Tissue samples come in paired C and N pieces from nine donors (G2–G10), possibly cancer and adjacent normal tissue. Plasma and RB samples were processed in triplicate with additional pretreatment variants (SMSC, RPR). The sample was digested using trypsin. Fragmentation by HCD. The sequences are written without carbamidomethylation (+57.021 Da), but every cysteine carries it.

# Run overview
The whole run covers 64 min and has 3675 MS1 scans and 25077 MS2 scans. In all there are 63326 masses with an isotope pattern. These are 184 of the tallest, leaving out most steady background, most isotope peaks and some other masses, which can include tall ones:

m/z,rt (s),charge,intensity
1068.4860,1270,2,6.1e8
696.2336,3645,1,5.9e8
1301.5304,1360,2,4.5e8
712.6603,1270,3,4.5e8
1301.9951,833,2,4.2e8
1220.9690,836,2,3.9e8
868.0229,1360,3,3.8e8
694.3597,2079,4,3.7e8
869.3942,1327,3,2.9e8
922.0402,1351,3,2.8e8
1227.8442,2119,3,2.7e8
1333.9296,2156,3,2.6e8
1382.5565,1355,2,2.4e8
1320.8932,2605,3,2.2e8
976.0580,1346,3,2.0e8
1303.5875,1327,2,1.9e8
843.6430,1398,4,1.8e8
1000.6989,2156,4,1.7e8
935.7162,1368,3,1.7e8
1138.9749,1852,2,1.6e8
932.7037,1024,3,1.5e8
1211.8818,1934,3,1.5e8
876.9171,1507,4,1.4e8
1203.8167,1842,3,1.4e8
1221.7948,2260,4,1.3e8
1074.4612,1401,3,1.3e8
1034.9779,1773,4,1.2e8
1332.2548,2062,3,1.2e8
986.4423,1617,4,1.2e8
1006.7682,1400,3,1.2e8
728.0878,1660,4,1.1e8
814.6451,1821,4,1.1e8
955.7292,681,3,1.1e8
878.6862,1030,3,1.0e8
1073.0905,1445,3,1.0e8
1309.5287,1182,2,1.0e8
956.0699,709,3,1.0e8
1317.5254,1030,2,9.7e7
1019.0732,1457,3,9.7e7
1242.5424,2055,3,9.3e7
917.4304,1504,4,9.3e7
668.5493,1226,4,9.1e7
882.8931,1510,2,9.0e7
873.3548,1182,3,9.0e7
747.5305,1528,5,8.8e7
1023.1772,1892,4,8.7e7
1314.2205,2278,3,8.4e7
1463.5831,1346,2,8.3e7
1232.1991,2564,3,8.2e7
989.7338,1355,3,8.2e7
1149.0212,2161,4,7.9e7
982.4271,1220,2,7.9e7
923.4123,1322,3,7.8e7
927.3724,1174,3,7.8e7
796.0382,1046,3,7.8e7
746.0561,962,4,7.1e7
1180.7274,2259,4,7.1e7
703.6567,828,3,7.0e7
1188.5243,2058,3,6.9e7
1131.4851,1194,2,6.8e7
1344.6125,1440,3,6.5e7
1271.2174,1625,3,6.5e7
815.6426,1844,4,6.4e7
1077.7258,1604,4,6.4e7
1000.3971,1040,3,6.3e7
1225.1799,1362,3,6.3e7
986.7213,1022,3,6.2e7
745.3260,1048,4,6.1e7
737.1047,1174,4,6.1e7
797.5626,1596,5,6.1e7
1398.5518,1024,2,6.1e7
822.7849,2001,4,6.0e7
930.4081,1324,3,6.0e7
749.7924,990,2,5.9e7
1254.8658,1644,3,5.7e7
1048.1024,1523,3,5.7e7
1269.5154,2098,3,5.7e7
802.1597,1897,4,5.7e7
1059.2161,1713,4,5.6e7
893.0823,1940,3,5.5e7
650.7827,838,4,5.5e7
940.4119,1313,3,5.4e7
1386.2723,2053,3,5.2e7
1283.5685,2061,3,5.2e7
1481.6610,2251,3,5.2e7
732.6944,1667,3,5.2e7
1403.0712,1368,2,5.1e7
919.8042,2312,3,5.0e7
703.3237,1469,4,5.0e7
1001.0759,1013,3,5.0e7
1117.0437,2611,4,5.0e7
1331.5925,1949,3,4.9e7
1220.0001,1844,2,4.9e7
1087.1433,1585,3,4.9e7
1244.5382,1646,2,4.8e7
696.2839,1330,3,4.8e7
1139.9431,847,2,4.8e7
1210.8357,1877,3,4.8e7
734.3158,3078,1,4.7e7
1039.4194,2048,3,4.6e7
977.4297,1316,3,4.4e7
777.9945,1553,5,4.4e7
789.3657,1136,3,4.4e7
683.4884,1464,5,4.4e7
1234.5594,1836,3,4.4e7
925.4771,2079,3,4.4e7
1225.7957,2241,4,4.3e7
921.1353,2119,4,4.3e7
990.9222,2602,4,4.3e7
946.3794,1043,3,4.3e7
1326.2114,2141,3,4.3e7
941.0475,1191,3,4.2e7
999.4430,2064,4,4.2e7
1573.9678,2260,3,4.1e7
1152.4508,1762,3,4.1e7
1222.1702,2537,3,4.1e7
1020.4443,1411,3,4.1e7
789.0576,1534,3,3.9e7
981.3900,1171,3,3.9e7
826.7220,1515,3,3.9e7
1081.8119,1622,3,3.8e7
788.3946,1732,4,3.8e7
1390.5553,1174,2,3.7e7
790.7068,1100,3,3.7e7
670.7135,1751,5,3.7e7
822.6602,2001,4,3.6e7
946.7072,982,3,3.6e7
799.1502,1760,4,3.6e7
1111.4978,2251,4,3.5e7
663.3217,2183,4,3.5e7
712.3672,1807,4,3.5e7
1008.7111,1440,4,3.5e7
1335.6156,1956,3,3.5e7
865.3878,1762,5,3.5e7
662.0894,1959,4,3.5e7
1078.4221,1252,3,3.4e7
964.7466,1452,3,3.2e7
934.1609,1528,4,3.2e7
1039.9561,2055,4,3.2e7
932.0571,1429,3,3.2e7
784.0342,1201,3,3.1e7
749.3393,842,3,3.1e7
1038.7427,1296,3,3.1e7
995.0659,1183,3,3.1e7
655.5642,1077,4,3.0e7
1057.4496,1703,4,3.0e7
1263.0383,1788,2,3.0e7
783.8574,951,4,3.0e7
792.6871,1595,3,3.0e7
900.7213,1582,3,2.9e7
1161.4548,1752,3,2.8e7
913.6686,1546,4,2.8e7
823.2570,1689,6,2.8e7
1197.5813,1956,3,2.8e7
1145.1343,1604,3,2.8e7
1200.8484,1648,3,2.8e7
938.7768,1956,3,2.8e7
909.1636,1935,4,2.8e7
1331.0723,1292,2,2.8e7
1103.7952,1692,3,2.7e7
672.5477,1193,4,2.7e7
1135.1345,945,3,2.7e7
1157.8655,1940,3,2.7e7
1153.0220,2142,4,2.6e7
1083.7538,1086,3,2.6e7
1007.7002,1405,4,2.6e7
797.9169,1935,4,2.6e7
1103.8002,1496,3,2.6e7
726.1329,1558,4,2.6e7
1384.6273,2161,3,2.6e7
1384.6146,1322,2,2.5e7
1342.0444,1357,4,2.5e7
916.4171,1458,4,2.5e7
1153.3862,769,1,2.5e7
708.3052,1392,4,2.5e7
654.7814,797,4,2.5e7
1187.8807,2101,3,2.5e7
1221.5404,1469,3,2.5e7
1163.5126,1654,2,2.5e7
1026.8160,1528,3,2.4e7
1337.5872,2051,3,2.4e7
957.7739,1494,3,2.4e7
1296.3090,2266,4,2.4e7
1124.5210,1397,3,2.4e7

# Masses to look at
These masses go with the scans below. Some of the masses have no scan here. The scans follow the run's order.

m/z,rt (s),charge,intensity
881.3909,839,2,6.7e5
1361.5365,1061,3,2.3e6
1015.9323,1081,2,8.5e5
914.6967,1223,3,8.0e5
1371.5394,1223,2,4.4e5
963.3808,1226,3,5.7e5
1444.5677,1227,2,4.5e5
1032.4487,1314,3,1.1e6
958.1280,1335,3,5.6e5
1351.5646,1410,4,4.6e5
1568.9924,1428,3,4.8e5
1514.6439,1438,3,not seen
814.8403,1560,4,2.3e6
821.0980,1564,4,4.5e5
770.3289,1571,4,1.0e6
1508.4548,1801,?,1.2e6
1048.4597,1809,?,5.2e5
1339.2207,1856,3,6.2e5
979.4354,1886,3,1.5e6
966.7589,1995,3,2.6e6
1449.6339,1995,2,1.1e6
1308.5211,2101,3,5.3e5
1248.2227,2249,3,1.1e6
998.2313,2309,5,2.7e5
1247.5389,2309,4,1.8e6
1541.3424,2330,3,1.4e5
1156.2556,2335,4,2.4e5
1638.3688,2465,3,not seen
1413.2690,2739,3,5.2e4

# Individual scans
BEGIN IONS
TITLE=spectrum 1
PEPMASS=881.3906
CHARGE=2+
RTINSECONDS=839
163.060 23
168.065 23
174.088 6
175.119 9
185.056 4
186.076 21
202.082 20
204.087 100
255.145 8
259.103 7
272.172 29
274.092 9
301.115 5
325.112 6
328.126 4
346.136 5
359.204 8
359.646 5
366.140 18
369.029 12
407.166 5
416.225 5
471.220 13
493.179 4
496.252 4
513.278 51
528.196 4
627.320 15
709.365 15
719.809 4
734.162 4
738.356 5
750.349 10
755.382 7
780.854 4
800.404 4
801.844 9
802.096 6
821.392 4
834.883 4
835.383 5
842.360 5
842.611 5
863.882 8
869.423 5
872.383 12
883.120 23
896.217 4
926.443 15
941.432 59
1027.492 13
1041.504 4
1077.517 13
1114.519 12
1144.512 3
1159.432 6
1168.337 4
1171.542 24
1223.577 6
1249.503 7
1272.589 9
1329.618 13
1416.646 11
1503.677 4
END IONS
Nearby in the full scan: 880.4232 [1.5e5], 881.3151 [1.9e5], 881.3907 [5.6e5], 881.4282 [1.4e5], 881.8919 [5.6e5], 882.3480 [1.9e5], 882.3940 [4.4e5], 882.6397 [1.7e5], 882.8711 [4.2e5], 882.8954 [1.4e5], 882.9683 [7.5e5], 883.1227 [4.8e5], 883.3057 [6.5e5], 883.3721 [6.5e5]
Match: SGSNWGRGSNMN(deam)SGPPR 65%; none of these 35%
Fragment matches: 175.119 = y(1), 255.145 = y(2)-NH3, 272.172 = y(2), 328.126 = b(4)-H2O, 346.136 = b(4), 496.252 = y(5)-NH3, 513.278 = y(5), 872.383 = parent-H2O(2+), 1249.503 = b(12), 1416.646 = y(13)

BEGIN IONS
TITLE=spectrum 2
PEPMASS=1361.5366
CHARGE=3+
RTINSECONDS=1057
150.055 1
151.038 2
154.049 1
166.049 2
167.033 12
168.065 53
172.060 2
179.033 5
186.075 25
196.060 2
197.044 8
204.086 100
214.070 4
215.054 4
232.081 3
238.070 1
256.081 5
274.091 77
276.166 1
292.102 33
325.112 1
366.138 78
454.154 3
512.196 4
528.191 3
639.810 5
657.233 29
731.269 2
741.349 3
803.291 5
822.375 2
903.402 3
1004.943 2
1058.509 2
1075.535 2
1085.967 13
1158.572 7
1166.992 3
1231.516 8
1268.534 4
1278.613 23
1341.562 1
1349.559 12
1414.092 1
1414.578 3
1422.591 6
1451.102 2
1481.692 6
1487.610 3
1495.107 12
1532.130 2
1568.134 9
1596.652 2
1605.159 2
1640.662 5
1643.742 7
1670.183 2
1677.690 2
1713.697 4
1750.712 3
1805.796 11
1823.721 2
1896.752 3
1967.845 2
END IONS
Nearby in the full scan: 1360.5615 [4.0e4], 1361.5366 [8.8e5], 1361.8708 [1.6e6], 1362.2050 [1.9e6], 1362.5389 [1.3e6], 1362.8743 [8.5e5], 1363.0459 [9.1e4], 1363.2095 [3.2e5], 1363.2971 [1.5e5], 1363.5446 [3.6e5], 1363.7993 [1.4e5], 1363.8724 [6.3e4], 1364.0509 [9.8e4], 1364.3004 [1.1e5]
Match: none found

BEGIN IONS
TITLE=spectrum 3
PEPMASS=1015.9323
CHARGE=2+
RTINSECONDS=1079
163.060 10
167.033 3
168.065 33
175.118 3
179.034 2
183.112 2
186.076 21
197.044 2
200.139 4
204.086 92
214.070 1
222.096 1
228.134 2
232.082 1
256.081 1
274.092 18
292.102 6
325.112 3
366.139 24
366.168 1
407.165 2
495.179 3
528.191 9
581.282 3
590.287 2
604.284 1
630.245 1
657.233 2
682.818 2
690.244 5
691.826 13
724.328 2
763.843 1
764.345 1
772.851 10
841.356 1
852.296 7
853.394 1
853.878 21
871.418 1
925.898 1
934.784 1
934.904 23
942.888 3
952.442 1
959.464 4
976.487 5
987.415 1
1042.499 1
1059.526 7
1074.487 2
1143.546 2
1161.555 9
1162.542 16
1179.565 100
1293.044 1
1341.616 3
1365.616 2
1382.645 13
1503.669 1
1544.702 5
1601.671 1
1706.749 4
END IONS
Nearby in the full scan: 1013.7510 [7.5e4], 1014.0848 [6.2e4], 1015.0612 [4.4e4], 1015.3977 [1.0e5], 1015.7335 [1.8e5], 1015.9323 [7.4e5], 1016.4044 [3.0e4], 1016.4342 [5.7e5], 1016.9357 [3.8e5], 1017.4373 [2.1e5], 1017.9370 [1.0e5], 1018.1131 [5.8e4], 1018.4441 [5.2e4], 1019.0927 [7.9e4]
Match: QVVENMTR with an N-glycan of about 1054 Da, composition not settled 90%
Fragment matches: 168.065 = HexNAc-2H2O oxonium, 175.118 = y(1), 186.076 = HexNAc-H2O oxonium, 200.139 = a(2), 204.086 = HexNAc oxonium, 228.134 = b(2), 366.139 = HexHexNAc oxonium, 528.191 = Hex2HexNAc oxonium, 590.287 = Y1(2+), 691.826 = Y2(2+), 772.851 = Y3(2+), 853.878 = Y4(2+), 934.904 = Y5(2+), 976.487 = Y0, 1179.565 = Y1, 1382.645 = Y2, 1544.702 = Y3, 1706.749 = Y4

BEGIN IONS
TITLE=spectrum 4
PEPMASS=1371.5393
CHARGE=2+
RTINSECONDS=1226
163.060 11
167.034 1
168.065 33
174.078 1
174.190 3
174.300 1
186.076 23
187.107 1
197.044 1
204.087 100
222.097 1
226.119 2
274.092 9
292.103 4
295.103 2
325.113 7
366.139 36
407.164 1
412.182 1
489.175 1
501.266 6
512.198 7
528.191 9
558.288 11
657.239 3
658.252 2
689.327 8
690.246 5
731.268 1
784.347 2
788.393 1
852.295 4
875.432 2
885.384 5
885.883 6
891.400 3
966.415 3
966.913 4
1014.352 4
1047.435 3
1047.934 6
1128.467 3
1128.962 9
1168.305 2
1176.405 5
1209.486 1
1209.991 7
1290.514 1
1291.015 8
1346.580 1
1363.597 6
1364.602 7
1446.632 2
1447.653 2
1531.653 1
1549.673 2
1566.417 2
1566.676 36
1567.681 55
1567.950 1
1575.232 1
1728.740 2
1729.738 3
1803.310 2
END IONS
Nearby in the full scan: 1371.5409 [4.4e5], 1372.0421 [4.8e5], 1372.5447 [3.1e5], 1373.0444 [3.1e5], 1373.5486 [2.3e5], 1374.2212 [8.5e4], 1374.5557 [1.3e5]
Match: DVNCSVMGPQEK carrying about 1378 Da of N-glycan of unsettled composition 90%
Fragment matches: 168.065 = HexNAc-2H2O oxonium, 186.076 = HexNAc-H2O oxonium, 187.107 = a(2), 204.087 = HexNAc oxonium, 226.119 = PQ internal, 366.139 = HexHexNAc oxonium, 412.182 = GPQE internal, 489.175 = b(4), 501.266 = y(4), 528.191 = Hex2HexNAc oxonium, 558.288 = y(5), 658.252 = b(6)-NH3, 689.327 = y(6), 788.393 = y(7), 875.432 = y(8), 885.384 = Y2(2+), 885.883 = Y2(2+) 13C, 966.415 = Y3(2+), 966.913 = Y3(2+) 13C, 1047.435 = Y4(2+), 1047.934 = Y4(2+) 13C, 1128.467 = Y5(2+), 1363.597 = Y0, 1364.602 = Y0 13C, 1566.676 = Y1, 1567.681 = Y1 13C

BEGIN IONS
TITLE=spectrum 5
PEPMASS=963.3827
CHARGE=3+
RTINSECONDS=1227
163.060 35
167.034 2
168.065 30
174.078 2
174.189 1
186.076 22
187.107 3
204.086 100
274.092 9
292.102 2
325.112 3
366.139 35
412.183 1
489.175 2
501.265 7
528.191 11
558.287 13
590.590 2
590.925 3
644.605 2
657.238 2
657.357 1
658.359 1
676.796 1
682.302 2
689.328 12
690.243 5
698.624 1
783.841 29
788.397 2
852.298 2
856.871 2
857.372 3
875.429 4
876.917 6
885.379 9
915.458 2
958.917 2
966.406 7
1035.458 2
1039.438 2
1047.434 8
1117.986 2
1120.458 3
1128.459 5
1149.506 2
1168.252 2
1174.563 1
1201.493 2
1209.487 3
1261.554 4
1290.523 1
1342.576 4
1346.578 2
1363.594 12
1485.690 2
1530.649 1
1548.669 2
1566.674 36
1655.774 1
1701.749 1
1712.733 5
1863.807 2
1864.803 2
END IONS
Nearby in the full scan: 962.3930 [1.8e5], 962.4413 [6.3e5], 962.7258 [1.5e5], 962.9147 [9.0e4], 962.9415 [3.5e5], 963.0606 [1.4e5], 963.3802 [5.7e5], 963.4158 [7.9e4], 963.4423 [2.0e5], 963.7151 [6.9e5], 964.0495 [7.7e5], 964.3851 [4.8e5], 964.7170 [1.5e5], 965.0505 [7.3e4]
Match: DVNCSVMGPQEK, glycosylated (about 1525 Da of glycan, composition uncertain) 90%
Fragment matches: 168.065 = HexNAc-2H2O oxonium, 186.076 = HexNAc-H2O oxonium, 187.107 = a(2), 204.086 = HexNAc oxonium, 366.139 = HexHexNAc oxonium, 412.183 = GPQE internal, 489.175 = b(4), 501.265 = y(4), 528.191 = Hex2HexNAc oxonium, 558.287 = y(5), 590.590 = Y2(3+), 590.925 = Y2(3+) 13C, 644.605 = Y3(3+), 682.302 = Y0(2+), 689.328 = y(6), 698.624 = Y4(3+), 783.841 = Y1(2+), 788.397 = y(7), 856.871 = Y1+Fuc(2+), 857.372 = Y1+Fuc(2+) 13C, 875.429 = y(8), 885.379 = Y2(2+), 966.406 = Y3(2+), 1035.458 = y(9), 1047.434 = Y4(2+), 1128.459 = Y5(2+), 1149.506 = y(10), 1363.594 = Y0, 1566.674 = Y1, 1712.733 = Y1+Fuc

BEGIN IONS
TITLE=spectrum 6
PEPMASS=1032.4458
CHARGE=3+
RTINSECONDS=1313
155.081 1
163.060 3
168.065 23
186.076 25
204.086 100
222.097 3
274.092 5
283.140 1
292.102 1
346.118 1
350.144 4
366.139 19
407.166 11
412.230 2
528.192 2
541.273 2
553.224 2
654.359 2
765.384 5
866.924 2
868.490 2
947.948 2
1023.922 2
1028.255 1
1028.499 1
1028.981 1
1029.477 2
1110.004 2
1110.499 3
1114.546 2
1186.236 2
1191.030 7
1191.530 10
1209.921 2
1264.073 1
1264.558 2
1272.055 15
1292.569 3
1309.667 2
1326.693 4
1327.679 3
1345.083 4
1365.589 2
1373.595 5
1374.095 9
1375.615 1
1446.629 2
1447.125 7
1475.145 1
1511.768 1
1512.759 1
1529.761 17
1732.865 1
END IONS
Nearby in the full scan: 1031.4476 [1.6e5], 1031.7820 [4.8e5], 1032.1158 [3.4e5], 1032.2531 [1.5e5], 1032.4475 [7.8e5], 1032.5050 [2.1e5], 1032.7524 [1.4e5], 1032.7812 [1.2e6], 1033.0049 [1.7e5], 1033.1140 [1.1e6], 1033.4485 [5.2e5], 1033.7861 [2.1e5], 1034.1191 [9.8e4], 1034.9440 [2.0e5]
Match: CANITIIEHQK with an N-glycan of about 1769 Da, composition not settled 90%
Fragment matches: 168.065 = HexNAc-2H2O oxonium, 186.076 = HexNAc-H2O oxonium, 204.086 = HexNAc oxonium, 346.118 = b(3), 366.139 = HexHexNAc oxonium, 412.230 = y(3), 528.192 = Hex2HexNAc oxonium, 541.273 = y(4), 654.359 = y(5), 765.384 = Y1(2+), 866.924 = Y2(2+), 868.490 = y(7), 947.948 = Y3(2+), 1028.981 = Y4(2+), 1029.477 = Y4(2+) 13C, 1110.004 = Y5(2+), 1110.499 = Y5(2+) 13C, 1326.693 = Y0, 1529.761 = Y1

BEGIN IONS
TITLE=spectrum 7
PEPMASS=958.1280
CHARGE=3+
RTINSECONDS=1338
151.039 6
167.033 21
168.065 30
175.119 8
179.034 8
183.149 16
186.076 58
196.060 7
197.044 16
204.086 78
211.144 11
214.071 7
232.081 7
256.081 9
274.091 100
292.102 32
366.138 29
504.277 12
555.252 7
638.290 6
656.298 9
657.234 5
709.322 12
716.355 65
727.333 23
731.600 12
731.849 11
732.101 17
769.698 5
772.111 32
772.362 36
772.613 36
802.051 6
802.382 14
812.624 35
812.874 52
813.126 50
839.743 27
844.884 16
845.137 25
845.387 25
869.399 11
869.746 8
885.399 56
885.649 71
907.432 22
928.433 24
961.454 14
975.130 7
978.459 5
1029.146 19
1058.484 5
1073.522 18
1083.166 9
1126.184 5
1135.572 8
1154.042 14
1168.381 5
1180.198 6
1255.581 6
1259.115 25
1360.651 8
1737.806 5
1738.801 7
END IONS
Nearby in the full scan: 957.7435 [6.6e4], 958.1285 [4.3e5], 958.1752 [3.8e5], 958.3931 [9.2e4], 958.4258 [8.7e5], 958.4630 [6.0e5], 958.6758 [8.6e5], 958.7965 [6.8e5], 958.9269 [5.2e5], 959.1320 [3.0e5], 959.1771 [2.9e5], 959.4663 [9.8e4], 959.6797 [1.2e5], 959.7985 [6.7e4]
Match: ATGSTHTAPPITPTTSGTSQAHSSFSTNK 60%; none of these 40%
Fragment matches: 555.252 = b(6), 638.290 = b(7)-H2O, 656.298 = b(7), 709.322 = b(8)-H2O, 727.333 = b(8), 869.399 = y(17)(2+), 907.432 = y(8), 978.459 = y(9), 1073.522 = y(21)(2+), 1135.572 = b(12), 1737.806 = y(17), 1738.801 = y(17) 13C

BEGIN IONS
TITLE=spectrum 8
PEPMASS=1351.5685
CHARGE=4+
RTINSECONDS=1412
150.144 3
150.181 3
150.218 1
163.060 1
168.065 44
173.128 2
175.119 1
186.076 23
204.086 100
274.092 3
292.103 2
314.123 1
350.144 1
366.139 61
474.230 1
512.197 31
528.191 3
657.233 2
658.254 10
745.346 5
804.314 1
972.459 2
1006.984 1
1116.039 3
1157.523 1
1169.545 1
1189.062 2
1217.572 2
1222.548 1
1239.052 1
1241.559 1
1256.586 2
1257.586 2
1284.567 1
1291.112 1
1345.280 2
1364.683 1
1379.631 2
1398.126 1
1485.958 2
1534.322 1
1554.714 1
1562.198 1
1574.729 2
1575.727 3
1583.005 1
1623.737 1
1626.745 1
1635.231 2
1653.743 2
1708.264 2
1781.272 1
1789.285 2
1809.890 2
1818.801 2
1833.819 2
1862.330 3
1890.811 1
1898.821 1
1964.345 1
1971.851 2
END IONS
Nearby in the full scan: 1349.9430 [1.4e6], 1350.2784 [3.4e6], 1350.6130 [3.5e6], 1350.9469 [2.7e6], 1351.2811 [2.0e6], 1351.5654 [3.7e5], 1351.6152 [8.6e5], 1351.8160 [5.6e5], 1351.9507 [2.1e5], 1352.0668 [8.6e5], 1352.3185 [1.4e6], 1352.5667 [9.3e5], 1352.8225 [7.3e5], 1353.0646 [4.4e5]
Match: not identified

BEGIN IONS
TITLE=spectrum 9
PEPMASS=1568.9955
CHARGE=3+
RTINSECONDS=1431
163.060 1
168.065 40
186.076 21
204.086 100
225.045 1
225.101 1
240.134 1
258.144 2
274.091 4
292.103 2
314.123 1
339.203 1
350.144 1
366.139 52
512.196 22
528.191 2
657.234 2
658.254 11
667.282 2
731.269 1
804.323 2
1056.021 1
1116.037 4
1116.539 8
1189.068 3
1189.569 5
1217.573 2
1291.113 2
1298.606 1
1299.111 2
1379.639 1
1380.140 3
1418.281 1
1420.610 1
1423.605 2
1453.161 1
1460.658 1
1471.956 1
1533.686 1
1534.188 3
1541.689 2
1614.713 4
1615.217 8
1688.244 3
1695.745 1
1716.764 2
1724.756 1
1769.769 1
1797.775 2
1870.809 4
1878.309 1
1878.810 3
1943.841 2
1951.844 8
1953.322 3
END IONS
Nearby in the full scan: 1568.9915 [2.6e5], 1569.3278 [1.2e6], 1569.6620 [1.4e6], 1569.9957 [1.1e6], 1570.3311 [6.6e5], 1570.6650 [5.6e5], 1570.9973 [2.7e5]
Match: no confident match

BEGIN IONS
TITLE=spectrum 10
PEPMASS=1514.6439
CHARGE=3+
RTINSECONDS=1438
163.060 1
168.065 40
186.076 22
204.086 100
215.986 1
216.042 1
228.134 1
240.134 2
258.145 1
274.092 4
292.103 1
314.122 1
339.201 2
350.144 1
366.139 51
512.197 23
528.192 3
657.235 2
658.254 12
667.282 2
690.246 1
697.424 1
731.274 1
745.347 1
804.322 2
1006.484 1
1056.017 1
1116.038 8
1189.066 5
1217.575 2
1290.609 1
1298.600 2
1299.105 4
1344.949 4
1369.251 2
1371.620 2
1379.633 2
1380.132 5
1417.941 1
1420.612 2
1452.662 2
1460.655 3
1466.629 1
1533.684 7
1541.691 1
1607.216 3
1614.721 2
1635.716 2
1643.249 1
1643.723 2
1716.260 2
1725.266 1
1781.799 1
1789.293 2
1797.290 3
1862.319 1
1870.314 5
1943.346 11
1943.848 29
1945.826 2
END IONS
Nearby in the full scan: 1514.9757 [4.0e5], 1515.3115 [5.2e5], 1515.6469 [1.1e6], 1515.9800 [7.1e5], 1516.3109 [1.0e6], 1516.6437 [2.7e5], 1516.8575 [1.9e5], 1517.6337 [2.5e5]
Match: unidentified

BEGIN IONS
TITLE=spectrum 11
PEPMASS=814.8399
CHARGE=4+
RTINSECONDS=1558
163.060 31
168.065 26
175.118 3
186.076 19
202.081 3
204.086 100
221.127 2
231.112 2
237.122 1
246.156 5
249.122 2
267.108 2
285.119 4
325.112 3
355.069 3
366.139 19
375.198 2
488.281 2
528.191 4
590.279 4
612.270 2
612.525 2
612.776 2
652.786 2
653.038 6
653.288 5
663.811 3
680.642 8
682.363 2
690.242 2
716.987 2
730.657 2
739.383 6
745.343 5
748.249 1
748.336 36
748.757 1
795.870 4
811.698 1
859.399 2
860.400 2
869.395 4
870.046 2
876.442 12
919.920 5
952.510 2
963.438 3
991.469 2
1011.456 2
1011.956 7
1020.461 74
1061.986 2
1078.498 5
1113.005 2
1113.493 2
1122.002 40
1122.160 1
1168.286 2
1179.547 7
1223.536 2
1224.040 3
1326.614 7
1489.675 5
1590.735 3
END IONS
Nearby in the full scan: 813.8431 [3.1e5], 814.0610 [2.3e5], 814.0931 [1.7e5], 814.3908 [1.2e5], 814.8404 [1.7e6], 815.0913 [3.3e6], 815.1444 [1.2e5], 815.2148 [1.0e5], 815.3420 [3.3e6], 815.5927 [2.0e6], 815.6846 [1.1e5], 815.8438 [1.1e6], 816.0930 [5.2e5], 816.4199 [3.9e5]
Match: N(HexNAc2Hex5)STFTYFTSDHGGHLEAR 90%
Fragment matches: 168.065 = HexNAc-2H2O oxonium, 175.118 = y(1), 186.076 = HexNAc-H2O oxonium, 202.081 = b(2), 204.086 = HexNAc oxonium, 221.127 = TF-CO internal, 231.112 = TF-H2O internal, 246.156 = y(2), 249.122 = TF internal, 285.119 = b(3)-H2O, 366.139 = HexHexNAc oxonium, 375.198 = y(3), 488.281 = y(4), 528.191 = Hex2HexNAc oxonium, 590.279 = y(11)(2+), 612.270 = Y2(4+), 612.525 = Y2(4+) 13C, 612.776 = Y2(4+) 13C2, 652.786 = Y3(4+), 663.811 = y(12)(2+), 680.642 = Y0(3+), 682.363 = y(6), 739.383 = y(7), 745.343 = y(13)(2+), 748.336 = Y1(3+), 795.870 = y(14)(2+), 860.400 = y(15)-H2O(2+), 869.395 = y(15)(2+), 870.046 = Y3(3+), 876.442 = y(8), 919.920 = y(16)(2+), 963.438 = y(17)(2+), 991.469 = y(9), 1020.461 = Y0(2+), 1078.498 = y(10), 1122.002 = Y1(2+), 1179.547 = y(11), 1223.536 = Y2(2+), 1224.040 = Y2(2+) 13C, 1326.614 = y(12), 1489.675 = y(13), 1590.735 = y(14)

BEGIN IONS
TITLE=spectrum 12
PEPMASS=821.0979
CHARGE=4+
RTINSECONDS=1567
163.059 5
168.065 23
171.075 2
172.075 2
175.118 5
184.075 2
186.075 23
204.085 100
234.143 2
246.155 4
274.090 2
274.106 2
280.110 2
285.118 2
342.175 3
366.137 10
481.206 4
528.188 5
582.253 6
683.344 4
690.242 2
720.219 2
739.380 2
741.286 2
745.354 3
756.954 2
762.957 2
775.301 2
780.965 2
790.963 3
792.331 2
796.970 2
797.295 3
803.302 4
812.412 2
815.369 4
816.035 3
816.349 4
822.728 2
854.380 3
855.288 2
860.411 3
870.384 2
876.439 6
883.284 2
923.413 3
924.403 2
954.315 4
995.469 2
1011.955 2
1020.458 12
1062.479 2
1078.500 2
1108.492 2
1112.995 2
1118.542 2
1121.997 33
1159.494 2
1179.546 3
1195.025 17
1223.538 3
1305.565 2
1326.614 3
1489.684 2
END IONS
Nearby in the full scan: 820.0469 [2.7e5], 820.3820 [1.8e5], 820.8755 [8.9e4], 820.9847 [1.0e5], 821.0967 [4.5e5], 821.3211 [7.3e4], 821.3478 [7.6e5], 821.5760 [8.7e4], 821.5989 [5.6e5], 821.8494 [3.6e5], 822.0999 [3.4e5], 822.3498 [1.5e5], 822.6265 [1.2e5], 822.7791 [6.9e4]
Match: N(HexNAc3Hex3Fuc1)STFTYFTSDHGGHLEAR 90%
Fragment matches: 168.065 = HexNAc-2H2O oxonium, 175.118 = y(1), 186.075 = HexNAc-H2O oxonium, 204.085 = HexNAc oxonium, 246.155 = y(2), 285.118 = b(3)-H2O, 366.137 = HexHexNAc oxonium, 528.188 = Hex2HexNAc oxonium, 739.380 = y(7), 816.035 = Y2(3+), 876.439 = y(8), 924.403 = b(17)-H2O(2+), 1020.458 = Y0(2+), 1078.500 = y(10), 1121.997 = Y1(2+), 1179.546 = y(11), 1195.025 = Y1+Fuc(2+), 1223.538 = Y2(2+), 1326.614 = y(12), 1489.684 = y(13)

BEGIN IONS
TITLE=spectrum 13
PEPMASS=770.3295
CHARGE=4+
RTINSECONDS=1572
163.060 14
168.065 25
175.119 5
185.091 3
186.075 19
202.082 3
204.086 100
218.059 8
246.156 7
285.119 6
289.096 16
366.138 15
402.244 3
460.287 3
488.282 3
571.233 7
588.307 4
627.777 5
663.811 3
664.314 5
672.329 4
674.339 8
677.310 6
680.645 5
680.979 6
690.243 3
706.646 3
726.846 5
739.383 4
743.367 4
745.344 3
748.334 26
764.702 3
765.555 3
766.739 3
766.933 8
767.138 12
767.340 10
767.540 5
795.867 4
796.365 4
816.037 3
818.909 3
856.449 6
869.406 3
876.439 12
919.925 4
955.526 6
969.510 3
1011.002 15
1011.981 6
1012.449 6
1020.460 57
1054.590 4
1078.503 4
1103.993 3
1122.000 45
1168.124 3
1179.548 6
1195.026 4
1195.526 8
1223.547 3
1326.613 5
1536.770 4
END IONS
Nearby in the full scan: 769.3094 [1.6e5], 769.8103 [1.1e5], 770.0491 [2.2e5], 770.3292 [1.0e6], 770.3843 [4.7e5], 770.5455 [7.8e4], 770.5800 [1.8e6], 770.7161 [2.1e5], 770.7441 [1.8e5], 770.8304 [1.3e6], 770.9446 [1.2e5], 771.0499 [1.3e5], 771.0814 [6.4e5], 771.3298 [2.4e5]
Match: N(HexNAc2Hex3Fuc1)STFTYFTSDHGGHLEAR 90%
Fragment matches: 168.065 = HexNAc-2H2O oxonium, 175.119 = y(1), 186.075 = HexNAc-H2O oxonium, 202.082 = b(2), 204.086 = HexNAc oxonium, 246.156 = y(2), 285.119 = b(3)-H2O, 366.138 = HexHexNAc oxonium, 488.282 = y(4), 663.811 = y(12)(2+), 664.314 = y(12)(2+) 13C, 680.645 = Y0(3+), 680.979 = Y0(3+) 13C, 739.383 = y(7), 745.344 = y(13)(2+), 748.334 = Y1(3+), 795.867 = y(14)(2+), 796.365 = y(14)(2+) 13C, 816.037 = Y2(3+), 869.406 = y(15)(2+), 876.439 = y(8), 919.925 = y(16)(2+), 1020.460 = Y0(2+), 1078.503 = y(10), 1122.000 = Y1(2+), 1179.548 = y(11), 1195.026 = Y1+Fuc(2+), 1195.526 = Y1+Fuc(2+) 13C, 1223.547 = Y2(2+), 1326.613 = y(12)

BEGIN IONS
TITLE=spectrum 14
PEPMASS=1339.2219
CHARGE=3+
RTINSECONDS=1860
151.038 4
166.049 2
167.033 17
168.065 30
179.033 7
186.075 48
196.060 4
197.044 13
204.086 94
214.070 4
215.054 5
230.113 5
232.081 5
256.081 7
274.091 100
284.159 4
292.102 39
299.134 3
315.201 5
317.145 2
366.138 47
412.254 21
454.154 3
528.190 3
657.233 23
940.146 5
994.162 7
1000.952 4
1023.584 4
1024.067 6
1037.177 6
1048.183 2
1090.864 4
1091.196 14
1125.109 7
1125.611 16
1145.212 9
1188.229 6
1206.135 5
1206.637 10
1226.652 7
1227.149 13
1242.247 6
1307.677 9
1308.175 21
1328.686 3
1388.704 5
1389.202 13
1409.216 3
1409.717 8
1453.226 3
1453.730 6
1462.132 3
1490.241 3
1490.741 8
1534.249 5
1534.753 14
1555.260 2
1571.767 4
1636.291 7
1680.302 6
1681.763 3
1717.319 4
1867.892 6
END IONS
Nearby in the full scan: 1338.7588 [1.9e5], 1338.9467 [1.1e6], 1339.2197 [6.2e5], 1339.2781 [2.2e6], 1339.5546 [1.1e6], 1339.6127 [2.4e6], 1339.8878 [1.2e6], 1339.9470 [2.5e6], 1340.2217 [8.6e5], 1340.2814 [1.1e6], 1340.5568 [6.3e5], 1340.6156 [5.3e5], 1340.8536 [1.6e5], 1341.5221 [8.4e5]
Match: not identified

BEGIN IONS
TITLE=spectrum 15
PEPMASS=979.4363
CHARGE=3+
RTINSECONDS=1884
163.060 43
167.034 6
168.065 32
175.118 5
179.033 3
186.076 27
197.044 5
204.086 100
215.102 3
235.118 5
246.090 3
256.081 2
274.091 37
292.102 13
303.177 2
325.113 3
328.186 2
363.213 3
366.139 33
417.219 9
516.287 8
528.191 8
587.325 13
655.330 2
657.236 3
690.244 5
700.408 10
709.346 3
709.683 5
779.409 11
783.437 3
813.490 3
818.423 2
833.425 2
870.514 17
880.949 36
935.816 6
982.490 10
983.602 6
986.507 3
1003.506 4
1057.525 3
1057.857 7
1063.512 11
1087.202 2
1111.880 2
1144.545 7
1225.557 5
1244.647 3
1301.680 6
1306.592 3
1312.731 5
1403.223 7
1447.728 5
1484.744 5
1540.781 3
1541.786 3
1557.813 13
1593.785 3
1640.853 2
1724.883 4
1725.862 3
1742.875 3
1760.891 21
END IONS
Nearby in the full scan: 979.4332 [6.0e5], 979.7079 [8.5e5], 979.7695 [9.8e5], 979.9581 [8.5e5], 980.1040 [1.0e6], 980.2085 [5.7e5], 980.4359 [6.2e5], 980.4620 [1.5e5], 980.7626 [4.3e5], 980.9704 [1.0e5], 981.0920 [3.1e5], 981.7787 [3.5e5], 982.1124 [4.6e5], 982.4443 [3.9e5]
Match: NMSNQLGLLAVNQR with an N-glycan of about 1378 Da, composition not settled 90%
Fragment matches: 168.065 = HexNAc-2H2O oxonium, 175.118 = y(1), 186.076 = HexNAc-H2O oxonium, 204.086 = HexNAc oxonium, 246.090 = b(2), 303.177 = y(2), 366.139 = HexHexNAc oxonium, 417.219 = y(3), 516.287 = y(4), 528.191 = Hex2HexNAc oxonium, 587.325 = y(5), 655.330 = Y2(3+), 700.408 = y(6), 709.346 = Y3(3+), 709.683 = Y3(3+) 13C, 779.409 = Y0(2+), 813.490 = y(7), 870.514 = y(8), 880.949 = Y1(2+), 982.490 = Y2(2+), 983.602 = y(9), 1063.512 = Y3(2+), 1144.545 = Y4(2+), 1225.557 = Y5(2+), 1312.731 = y(12), 1557.813 = Y0, 1760.891 = Y1

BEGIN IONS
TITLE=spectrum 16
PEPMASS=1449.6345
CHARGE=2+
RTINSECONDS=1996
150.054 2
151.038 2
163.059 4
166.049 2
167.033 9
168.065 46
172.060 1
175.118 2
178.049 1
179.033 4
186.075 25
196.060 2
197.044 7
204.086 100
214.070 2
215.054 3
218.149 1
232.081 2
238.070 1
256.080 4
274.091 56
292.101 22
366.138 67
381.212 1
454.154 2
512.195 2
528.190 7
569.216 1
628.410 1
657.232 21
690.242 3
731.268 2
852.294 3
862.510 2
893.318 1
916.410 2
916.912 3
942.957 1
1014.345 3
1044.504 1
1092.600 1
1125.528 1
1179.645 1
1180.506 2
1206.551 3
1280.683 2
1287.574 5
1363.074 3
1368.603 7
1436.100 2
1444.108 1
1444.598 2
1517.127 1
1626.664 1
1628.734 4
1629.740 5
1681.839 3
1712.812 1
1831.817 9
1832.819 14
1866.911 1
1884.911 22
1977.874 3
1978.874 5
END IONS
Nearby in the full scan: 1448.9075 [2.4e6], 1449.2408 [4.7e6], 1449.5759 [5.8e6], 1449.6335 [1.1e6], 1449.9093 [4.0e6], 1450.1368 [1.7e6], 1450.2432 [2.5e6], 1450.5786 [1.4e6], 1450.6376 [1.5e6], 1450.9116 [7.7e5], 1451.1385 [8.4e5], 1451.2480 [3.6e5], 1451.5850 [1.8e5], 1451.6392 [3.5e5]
Match: TANDTSTEAYNLLLR carrying about 1216 Da of N-glycan of unsettled composition 90%
Fragment matches: 168.065 = HexNAc-2H2O oxonium, 175.118 = y(1), 186.075 = HexNAc-H2O oxonium, 204.086 = HexNAc oxonium, 366.138 = HexHexNAc oxonium, 528.190 = Hex2HexNAc oxonium, 628.410 = y(5), 862.510 = y(7), 942.957 = Y1(2+), 1044.504 = Y2(2+), 1092.600 = y(9), 1125.528 = Y3(2+), 1206.551 = Y4(2+), 1280.683 = y(11), 1287.574 = Y5(2+), 1681.839 = Y0, 1884.911 = Y1

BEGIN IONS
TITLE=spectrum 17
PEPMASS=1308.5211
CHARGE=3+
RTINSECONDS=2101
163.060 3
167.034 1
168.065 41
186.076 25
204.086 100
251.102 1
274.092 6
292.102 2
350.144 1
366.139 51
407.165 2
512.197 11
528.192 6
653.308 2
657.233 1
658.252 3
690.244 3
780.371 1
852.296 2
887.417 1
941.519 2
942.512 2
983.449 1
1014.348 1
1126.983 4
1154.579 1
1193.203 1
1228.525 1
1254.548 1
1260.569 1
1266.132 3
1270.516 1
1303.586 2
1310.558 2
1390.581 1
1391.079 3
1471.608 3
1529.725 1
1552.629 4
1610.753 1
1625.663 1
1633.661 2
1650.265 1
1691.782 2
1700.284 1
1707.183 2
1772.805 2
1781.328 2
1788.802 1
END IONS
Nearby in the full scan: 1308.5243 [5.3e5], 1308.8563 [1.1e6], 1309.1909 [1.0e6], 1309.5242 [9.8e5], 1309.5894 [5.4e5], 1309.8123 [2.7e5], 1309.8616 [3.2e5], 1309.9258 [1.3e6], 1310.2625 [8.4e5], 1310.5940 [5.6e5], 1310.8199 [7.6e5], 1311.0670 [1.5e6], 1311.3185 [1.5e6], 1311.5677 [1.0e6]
Match: not identified

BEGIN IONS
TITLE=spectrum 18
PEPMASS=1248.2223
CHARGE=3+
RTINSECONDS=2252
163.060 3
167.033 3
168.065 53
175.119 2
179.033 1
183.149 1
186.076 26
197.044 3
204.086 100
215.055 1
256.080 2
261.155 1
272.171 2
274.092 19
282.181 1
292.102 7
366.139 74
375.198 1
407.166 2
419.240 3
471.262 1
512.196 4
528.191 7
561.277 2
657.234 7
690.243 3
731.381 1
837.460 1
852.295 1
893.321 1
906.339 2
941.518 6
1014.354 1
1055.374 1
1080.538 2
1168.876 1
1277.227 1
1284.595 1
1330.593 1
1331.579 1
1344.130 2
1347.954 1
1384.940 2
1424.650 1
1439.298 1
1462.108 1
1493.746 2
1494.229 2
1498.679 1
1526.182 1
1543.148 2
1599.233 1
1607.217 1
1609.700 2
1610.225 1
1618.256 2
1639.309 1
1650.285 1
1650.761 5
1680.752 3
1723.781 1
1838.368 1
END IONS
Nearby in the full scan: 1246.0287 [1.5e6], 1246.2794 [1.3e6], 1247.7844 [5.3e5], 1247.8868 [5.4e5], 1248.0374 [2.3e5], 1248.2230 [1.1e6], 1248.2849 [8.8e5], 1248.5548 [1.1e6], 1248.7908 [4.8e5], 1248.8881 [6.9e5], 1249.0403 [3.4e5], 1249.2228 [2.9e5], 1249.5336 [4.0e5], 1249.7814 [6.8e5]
Match: unassigned

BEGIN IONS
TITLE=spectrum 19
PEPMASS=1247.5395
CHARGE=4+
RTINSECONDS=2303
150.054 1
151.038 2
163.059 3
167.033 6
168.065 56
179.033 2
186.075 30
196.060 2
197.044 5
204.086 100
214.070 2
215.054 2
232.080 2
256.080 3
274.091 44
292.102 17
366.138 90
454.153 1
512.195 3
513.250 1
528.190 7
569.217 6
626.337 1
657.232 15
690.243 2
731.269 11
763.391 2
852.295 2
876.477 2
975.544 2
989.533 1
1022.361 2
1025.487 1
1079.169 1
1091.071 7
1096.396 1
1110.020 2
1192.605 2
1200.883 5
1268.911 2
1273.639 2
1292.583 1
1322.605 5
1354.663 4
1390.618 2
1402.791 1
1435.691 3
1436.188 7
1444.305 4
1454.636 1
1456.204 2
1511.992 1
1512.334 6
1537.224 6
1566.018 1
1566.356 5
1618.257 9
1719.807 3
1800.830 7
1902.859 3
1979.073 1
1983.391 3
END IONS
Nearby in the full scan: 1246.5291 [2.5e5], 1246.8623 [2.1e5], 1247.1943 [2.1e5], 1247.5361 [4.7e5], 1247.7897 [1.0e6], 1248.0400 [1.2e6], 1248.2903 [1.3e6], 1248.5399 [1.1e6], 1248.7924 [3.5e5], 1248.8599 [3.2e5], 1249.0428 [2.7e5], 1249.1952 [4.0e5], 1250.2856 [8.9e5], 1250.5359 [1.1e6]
Match: NSFN(HexNAc5Hex6Fuc1NeuAc3)ISNLLVLHLSHNR with an M+2 precursor 90%
Fragment matches: 168.065 = HexNAc-2H2O oxonium, 186.075 = HexNAc-H2O oxonium, 204.086 = HexNAc oxonium, 274.091 = NeuAc-H2O oxonium, 292.102 = NeuAc oxonium, 366.138 = HexHexNAc oxonium, 512.195 = HexHexNAcFuc oxonium, 513.250 = y(4), 528.190 = Hex2HexNAc oxonium, 626.337 = y(5), 657.232 = HexHexNAcNeuAc oxonium, 763.391 = y(6), 876.477 = y(7), 975.544 = y(8), 989.533 = Y0(2+), 1091.071 = Y1(2+), 1192.605 = Y2(2+), 1273.639 = Y3(2+), 1354.663 = Y4(2+), 1402.791 = y(12), 1435.691 = Y5(2+), 1436.188 = Y5(2+) 13C

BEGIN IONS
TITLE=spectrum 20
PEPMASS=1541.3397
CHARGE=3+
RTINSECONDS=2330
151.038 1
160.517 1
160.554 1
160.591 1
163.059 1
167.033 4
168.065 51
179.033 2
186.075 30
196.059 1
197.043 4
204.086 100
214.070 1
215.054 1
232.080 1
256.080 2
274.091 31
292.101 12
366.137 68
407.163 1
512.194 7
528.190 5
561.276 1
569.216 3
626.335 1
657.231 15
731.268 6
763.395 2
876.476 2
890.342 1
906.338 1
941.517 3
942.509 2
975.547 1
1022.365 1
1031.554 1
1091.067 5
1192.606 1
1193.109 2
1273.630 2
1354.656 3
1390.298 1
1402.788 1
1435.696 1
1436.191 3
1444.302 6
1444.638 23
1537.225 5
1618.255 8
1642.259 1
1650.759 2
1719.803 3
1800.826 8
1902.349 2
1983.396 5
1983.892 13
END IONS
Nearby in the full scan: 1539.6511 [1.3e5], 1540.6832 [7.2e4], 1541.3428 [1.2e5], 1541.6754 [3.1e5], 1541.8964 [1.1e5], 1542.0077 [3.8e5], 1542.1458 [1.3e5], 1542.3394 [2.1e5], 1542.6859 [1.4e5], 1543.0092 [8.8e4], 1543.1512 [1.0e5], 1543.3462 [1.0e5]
Match: NSFN(HexNAc4Hex5Fuc1NeuAc3)ISNLLVLHLSHNR with an M+2 precursor 90%
Fragment matches: 168.065 = HexNAc-2H2O oxonium, 186.075 = HexNAc-H2O oxonium, 204.086 = HexNAc oxonium, 274.091 = NeuAc-H2O oxonium, 292.101 = NeuAc oxonium, 366.137 = HexHexNAc oxonium, 512.194 = HexHexNAcFuc oxonium, 528.190 = Hex2HexNAc oxonium, 626.335 = y(5), 657.231 = HexHexNAcNeuAc oxonium, 763.395 = y(6), 876.476 = y(7), 975.547 = y(8), 1091.067 = Y1(2+), 1192.606 = Y2(2+), 1193.109 = Y2(2+) 13C, 1273.630 = Y3(2+), 1354.656 = Y4(2+), 1402.788 = y(12), 1435.696 = Y5(2+), 1436.191 = Y5(2+) 13C

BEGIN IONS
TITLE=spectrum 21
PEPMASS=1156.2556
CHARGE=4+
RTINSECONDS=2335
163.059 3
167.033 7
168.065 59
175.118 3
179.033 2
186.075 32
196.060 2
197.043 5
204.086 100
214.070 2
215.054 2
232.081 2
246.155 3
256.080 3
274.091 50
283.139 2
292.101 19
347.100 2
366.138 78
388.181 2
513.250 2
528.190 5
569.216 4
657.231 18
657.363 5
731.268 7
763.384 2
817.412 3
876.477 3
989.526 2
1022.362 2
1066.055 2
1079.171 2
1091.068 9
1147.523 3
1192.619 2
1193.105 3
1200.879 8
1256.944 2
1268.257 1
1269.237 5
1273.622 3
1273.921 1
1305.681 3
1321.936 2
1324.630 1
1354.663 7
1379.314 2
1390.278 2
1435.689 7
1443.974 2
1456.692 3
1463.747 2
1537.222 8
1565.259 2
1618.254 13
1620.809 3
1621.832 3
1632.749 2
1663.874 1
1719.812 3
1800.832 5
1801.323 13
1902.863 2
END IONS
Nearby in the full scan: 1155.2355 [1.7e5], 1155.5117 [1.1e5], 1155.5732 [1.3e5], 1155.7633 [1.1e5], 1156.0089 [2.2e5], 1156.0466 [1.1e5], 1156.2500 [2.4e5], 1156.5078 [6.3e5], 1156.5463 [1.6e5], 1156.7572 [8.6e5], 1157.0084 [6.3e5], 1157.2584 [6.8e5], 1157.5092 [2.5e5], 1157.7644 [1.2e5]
Match: NSFN(HexNAc6Hex7NeuAc1)ISNLLVLHLSHNR 90%
Fragment matches: 168.065 = HexNAc-2H2O oxonium, 175.118 = y(1), 186.075 = HexNAc-H2O oxonium, 204.086 = HexNAc oxonium, 274.091 = NeuAc-H2O oxonium, 292.101 = NeuAc oxonium, 366.138 = HexHexNAc oxonium, 513.250 = y(4), 528.190 = Hex2HexNAc oxonium, 657.231 = HexHexNAcNeuAc oxonium, 763.384 = y(6), 876.477 = y(7), 989.526 = Y0(2+), 1091.068 = Y1(2+), 1192.619 = Y2(2+), 1273.622 = Y3(2+), 1354.663 = Y4(2+), 1435.689 = Y5(2+)

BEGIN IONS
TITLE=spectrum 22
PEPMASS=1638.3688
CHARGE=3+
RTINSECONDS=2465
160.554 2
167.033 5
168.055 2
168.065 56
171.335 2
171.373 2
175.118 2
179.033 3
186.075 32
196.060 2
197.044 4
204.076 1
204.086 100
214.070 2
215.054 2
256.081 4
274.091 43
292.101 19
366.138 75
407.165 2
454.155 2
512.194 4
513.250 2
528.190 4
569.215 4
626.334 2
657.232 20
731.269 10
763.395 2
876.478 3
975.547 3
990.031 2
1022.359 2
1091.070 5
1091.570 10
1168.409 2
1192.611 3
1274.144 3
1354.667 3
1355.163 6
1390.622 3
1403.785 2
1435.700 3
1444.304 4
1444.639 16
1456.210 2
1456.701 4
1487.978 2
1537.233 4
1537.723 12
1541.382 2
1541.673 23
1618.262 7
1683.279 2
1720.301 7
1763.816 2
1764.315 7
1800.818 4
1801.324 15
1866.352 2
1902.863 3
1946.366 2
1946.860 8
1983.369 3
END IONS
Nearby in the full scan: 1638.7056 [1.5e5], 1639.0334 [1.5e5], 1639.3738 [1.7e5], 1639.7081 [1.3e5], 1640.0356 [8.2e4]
Match: NSFNISNLLVLHLSHNR carrying about 2935 Da of N-glycan of unsettled composition 90%
Fragment matches: 168.065 = HexNAc-2H2O oxonium, 175.118 = y(1), 186.075 = HexNAc-H2O oxonium, 204.086 = HexNAc oxonium, 274.091 = NeuAc-H2O oxonium, 292.101 = NeuAc oxonium, 366.138 = HexHexNAc oxonium, 513.250 = y(4), 528.190 = Hex2HexNAc oxonium, 626.334 = y(5), 657.232 = HexHexNAcNeuAc oxonium, 763.395 = y(6), 876.478 = y(7), 975.547 = y(8), 1091.070 = Y1(2+), 1091.570 = Y1(2+) 13C, 1192.611 = Y2(2+), 1354.667 = Y4(2+), 1355.163 = Y4(2+) 13C, 1435.700 = Y5(2+)

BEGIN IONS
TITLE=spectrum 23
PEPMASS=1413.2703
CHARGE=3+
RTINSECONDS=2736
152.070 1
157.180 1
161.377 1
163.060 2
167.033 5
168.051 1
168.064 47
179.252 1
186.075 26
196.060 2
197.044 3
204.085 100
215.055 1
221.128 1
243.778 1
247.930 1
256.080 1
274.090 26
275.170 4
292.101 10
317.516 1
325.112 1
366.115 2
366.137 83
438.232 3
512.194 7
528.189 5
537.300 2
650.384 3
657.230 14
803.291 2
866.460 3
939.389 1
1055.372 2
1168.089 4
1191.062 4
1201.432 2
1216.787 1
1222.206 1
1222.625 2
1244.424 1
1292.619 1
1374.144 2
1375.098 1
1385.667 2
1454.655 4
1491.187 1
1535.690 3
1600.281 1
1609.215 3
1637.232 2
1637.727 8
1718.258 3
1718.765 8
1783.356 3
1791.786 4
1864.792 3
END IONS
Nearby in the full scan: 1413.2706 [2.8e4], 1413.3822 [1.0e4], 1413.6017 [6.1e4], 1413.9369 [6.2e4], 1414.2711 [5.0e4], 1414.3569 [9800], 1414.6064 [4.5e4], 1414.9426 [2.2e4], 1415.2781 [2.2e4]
Match: SLTFN(HexNAc4Hex5Fuc1NeuAc1)ETYQDISELVYGAK 90%
Fragment matches: 168.064 = HexNAc-2H2O oxonium, 186.075 = HexNAc-H2O oxonium, 204.085 = HexNAc oxonium, 274.090 = NeuAc-H2O oxonium, 275.170 = y(3), 292.101 = NeuAc oxonium, 366.137 = HexHexNAc oxonium, 438.232 = y(4), 512.194 = HexHexNAcFuc oxonium, 528.189 = Hex2HexNAc oxonium, 537.300 = y(5), 650.384 = y(6), 657.230 = HexHexNAcNeuAc oxonium, 866.460 = y(8), 1191.062 = Y1(2+), 1222.625 = y(11), 1454.655 = Y4(2+), 1535.690 = Y5(2+)

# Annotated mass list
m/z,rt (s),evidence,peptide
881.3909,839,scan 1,SGSNWGRGSNMN(deam)SGPPR (uncertain)
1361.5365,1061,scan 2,no label
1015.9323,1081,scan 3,QVVENMTR carrying about 1054 Da of N-glycan of unsettled composition
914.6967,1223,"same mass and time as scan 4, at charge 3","DVNCSVMGPQEK with an N-glycan of about 1378 Da, composition not settled"
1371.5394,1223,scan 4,DVNCSVMGPQEK carrying about 1378 Da of N-glycan of unsettled composition
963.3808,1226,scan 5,"DVNCSVMGPQEK with an N-glycan of about 1525 Da, composition not settled"
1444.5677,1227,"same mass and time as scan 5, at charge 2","DVNCSVMGPQEK with an N-glycan of about 1525 Da, composition not settled"
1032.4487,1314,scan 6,"CANITIIEHQK with an N-glycan of about 1769 Da, composition not settled"
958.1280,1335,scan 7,ATGSTHTAPPITPTTSGTSQAHSSFSTNK (uncertain)
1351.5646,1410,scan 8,no label
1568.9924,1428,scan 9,no label
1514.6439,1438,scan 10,no label
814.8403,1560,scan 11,N(HexNAc2Hex5)STFTYFTSDHGGHLEAR
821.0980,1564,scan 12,N(HexNAc3Hex3Fuc1)STFTYFTSDHGGHLEAR
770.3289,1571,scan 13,N(HexNAc2Hex3Fuc1)STFTYFTSDHGGHLEAR
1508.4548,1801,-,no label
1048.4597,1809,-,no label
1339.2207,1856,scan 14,no label
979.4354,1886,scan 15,NMSNQLGLLAVNQR plus an N-glycan near 1378 Da; its composition is open
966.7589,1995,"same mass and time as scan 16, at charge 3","TANDTSTEAYNLLLR, glycosylated (about 1216 Da of glycan, composition uncertain)"
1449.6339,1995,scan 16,"TANDTSTEAYNLLLR, glycosylated (about 1216 Da of glycan, composition uncertain)"
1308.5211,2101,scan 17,no label
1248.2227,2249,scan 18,no label
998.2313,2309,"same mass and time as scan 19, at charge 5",NSFN(HexNAc5Hex6Fuc1NeuAc3)ISNLLVLHLSHNR with an M+2 precursor
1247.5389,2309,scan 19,NSFN(HexNAc5Hex6Fuc1NeuAc3)ISNLLVLHLSHNR with an M+2 precursor
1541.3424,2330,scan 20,NSFN(HexNAc4Hex5Fuc1NeuAc3)ISNLLVLHLSHNR with an M+2 precursor
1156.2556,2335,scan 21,NSFN(HexNAc6Hex7NeuAc1)ISNLLVLHLSHNR
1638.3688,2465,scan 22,"NSFNISNLLVLHLSHNR, glycosylated (about 2935 Da of glycan, composition uncertain)"
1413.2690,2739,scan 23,SLTFN(HexNAc4Hex5Fuc1NeuAc1)ETYQDISELVYGAK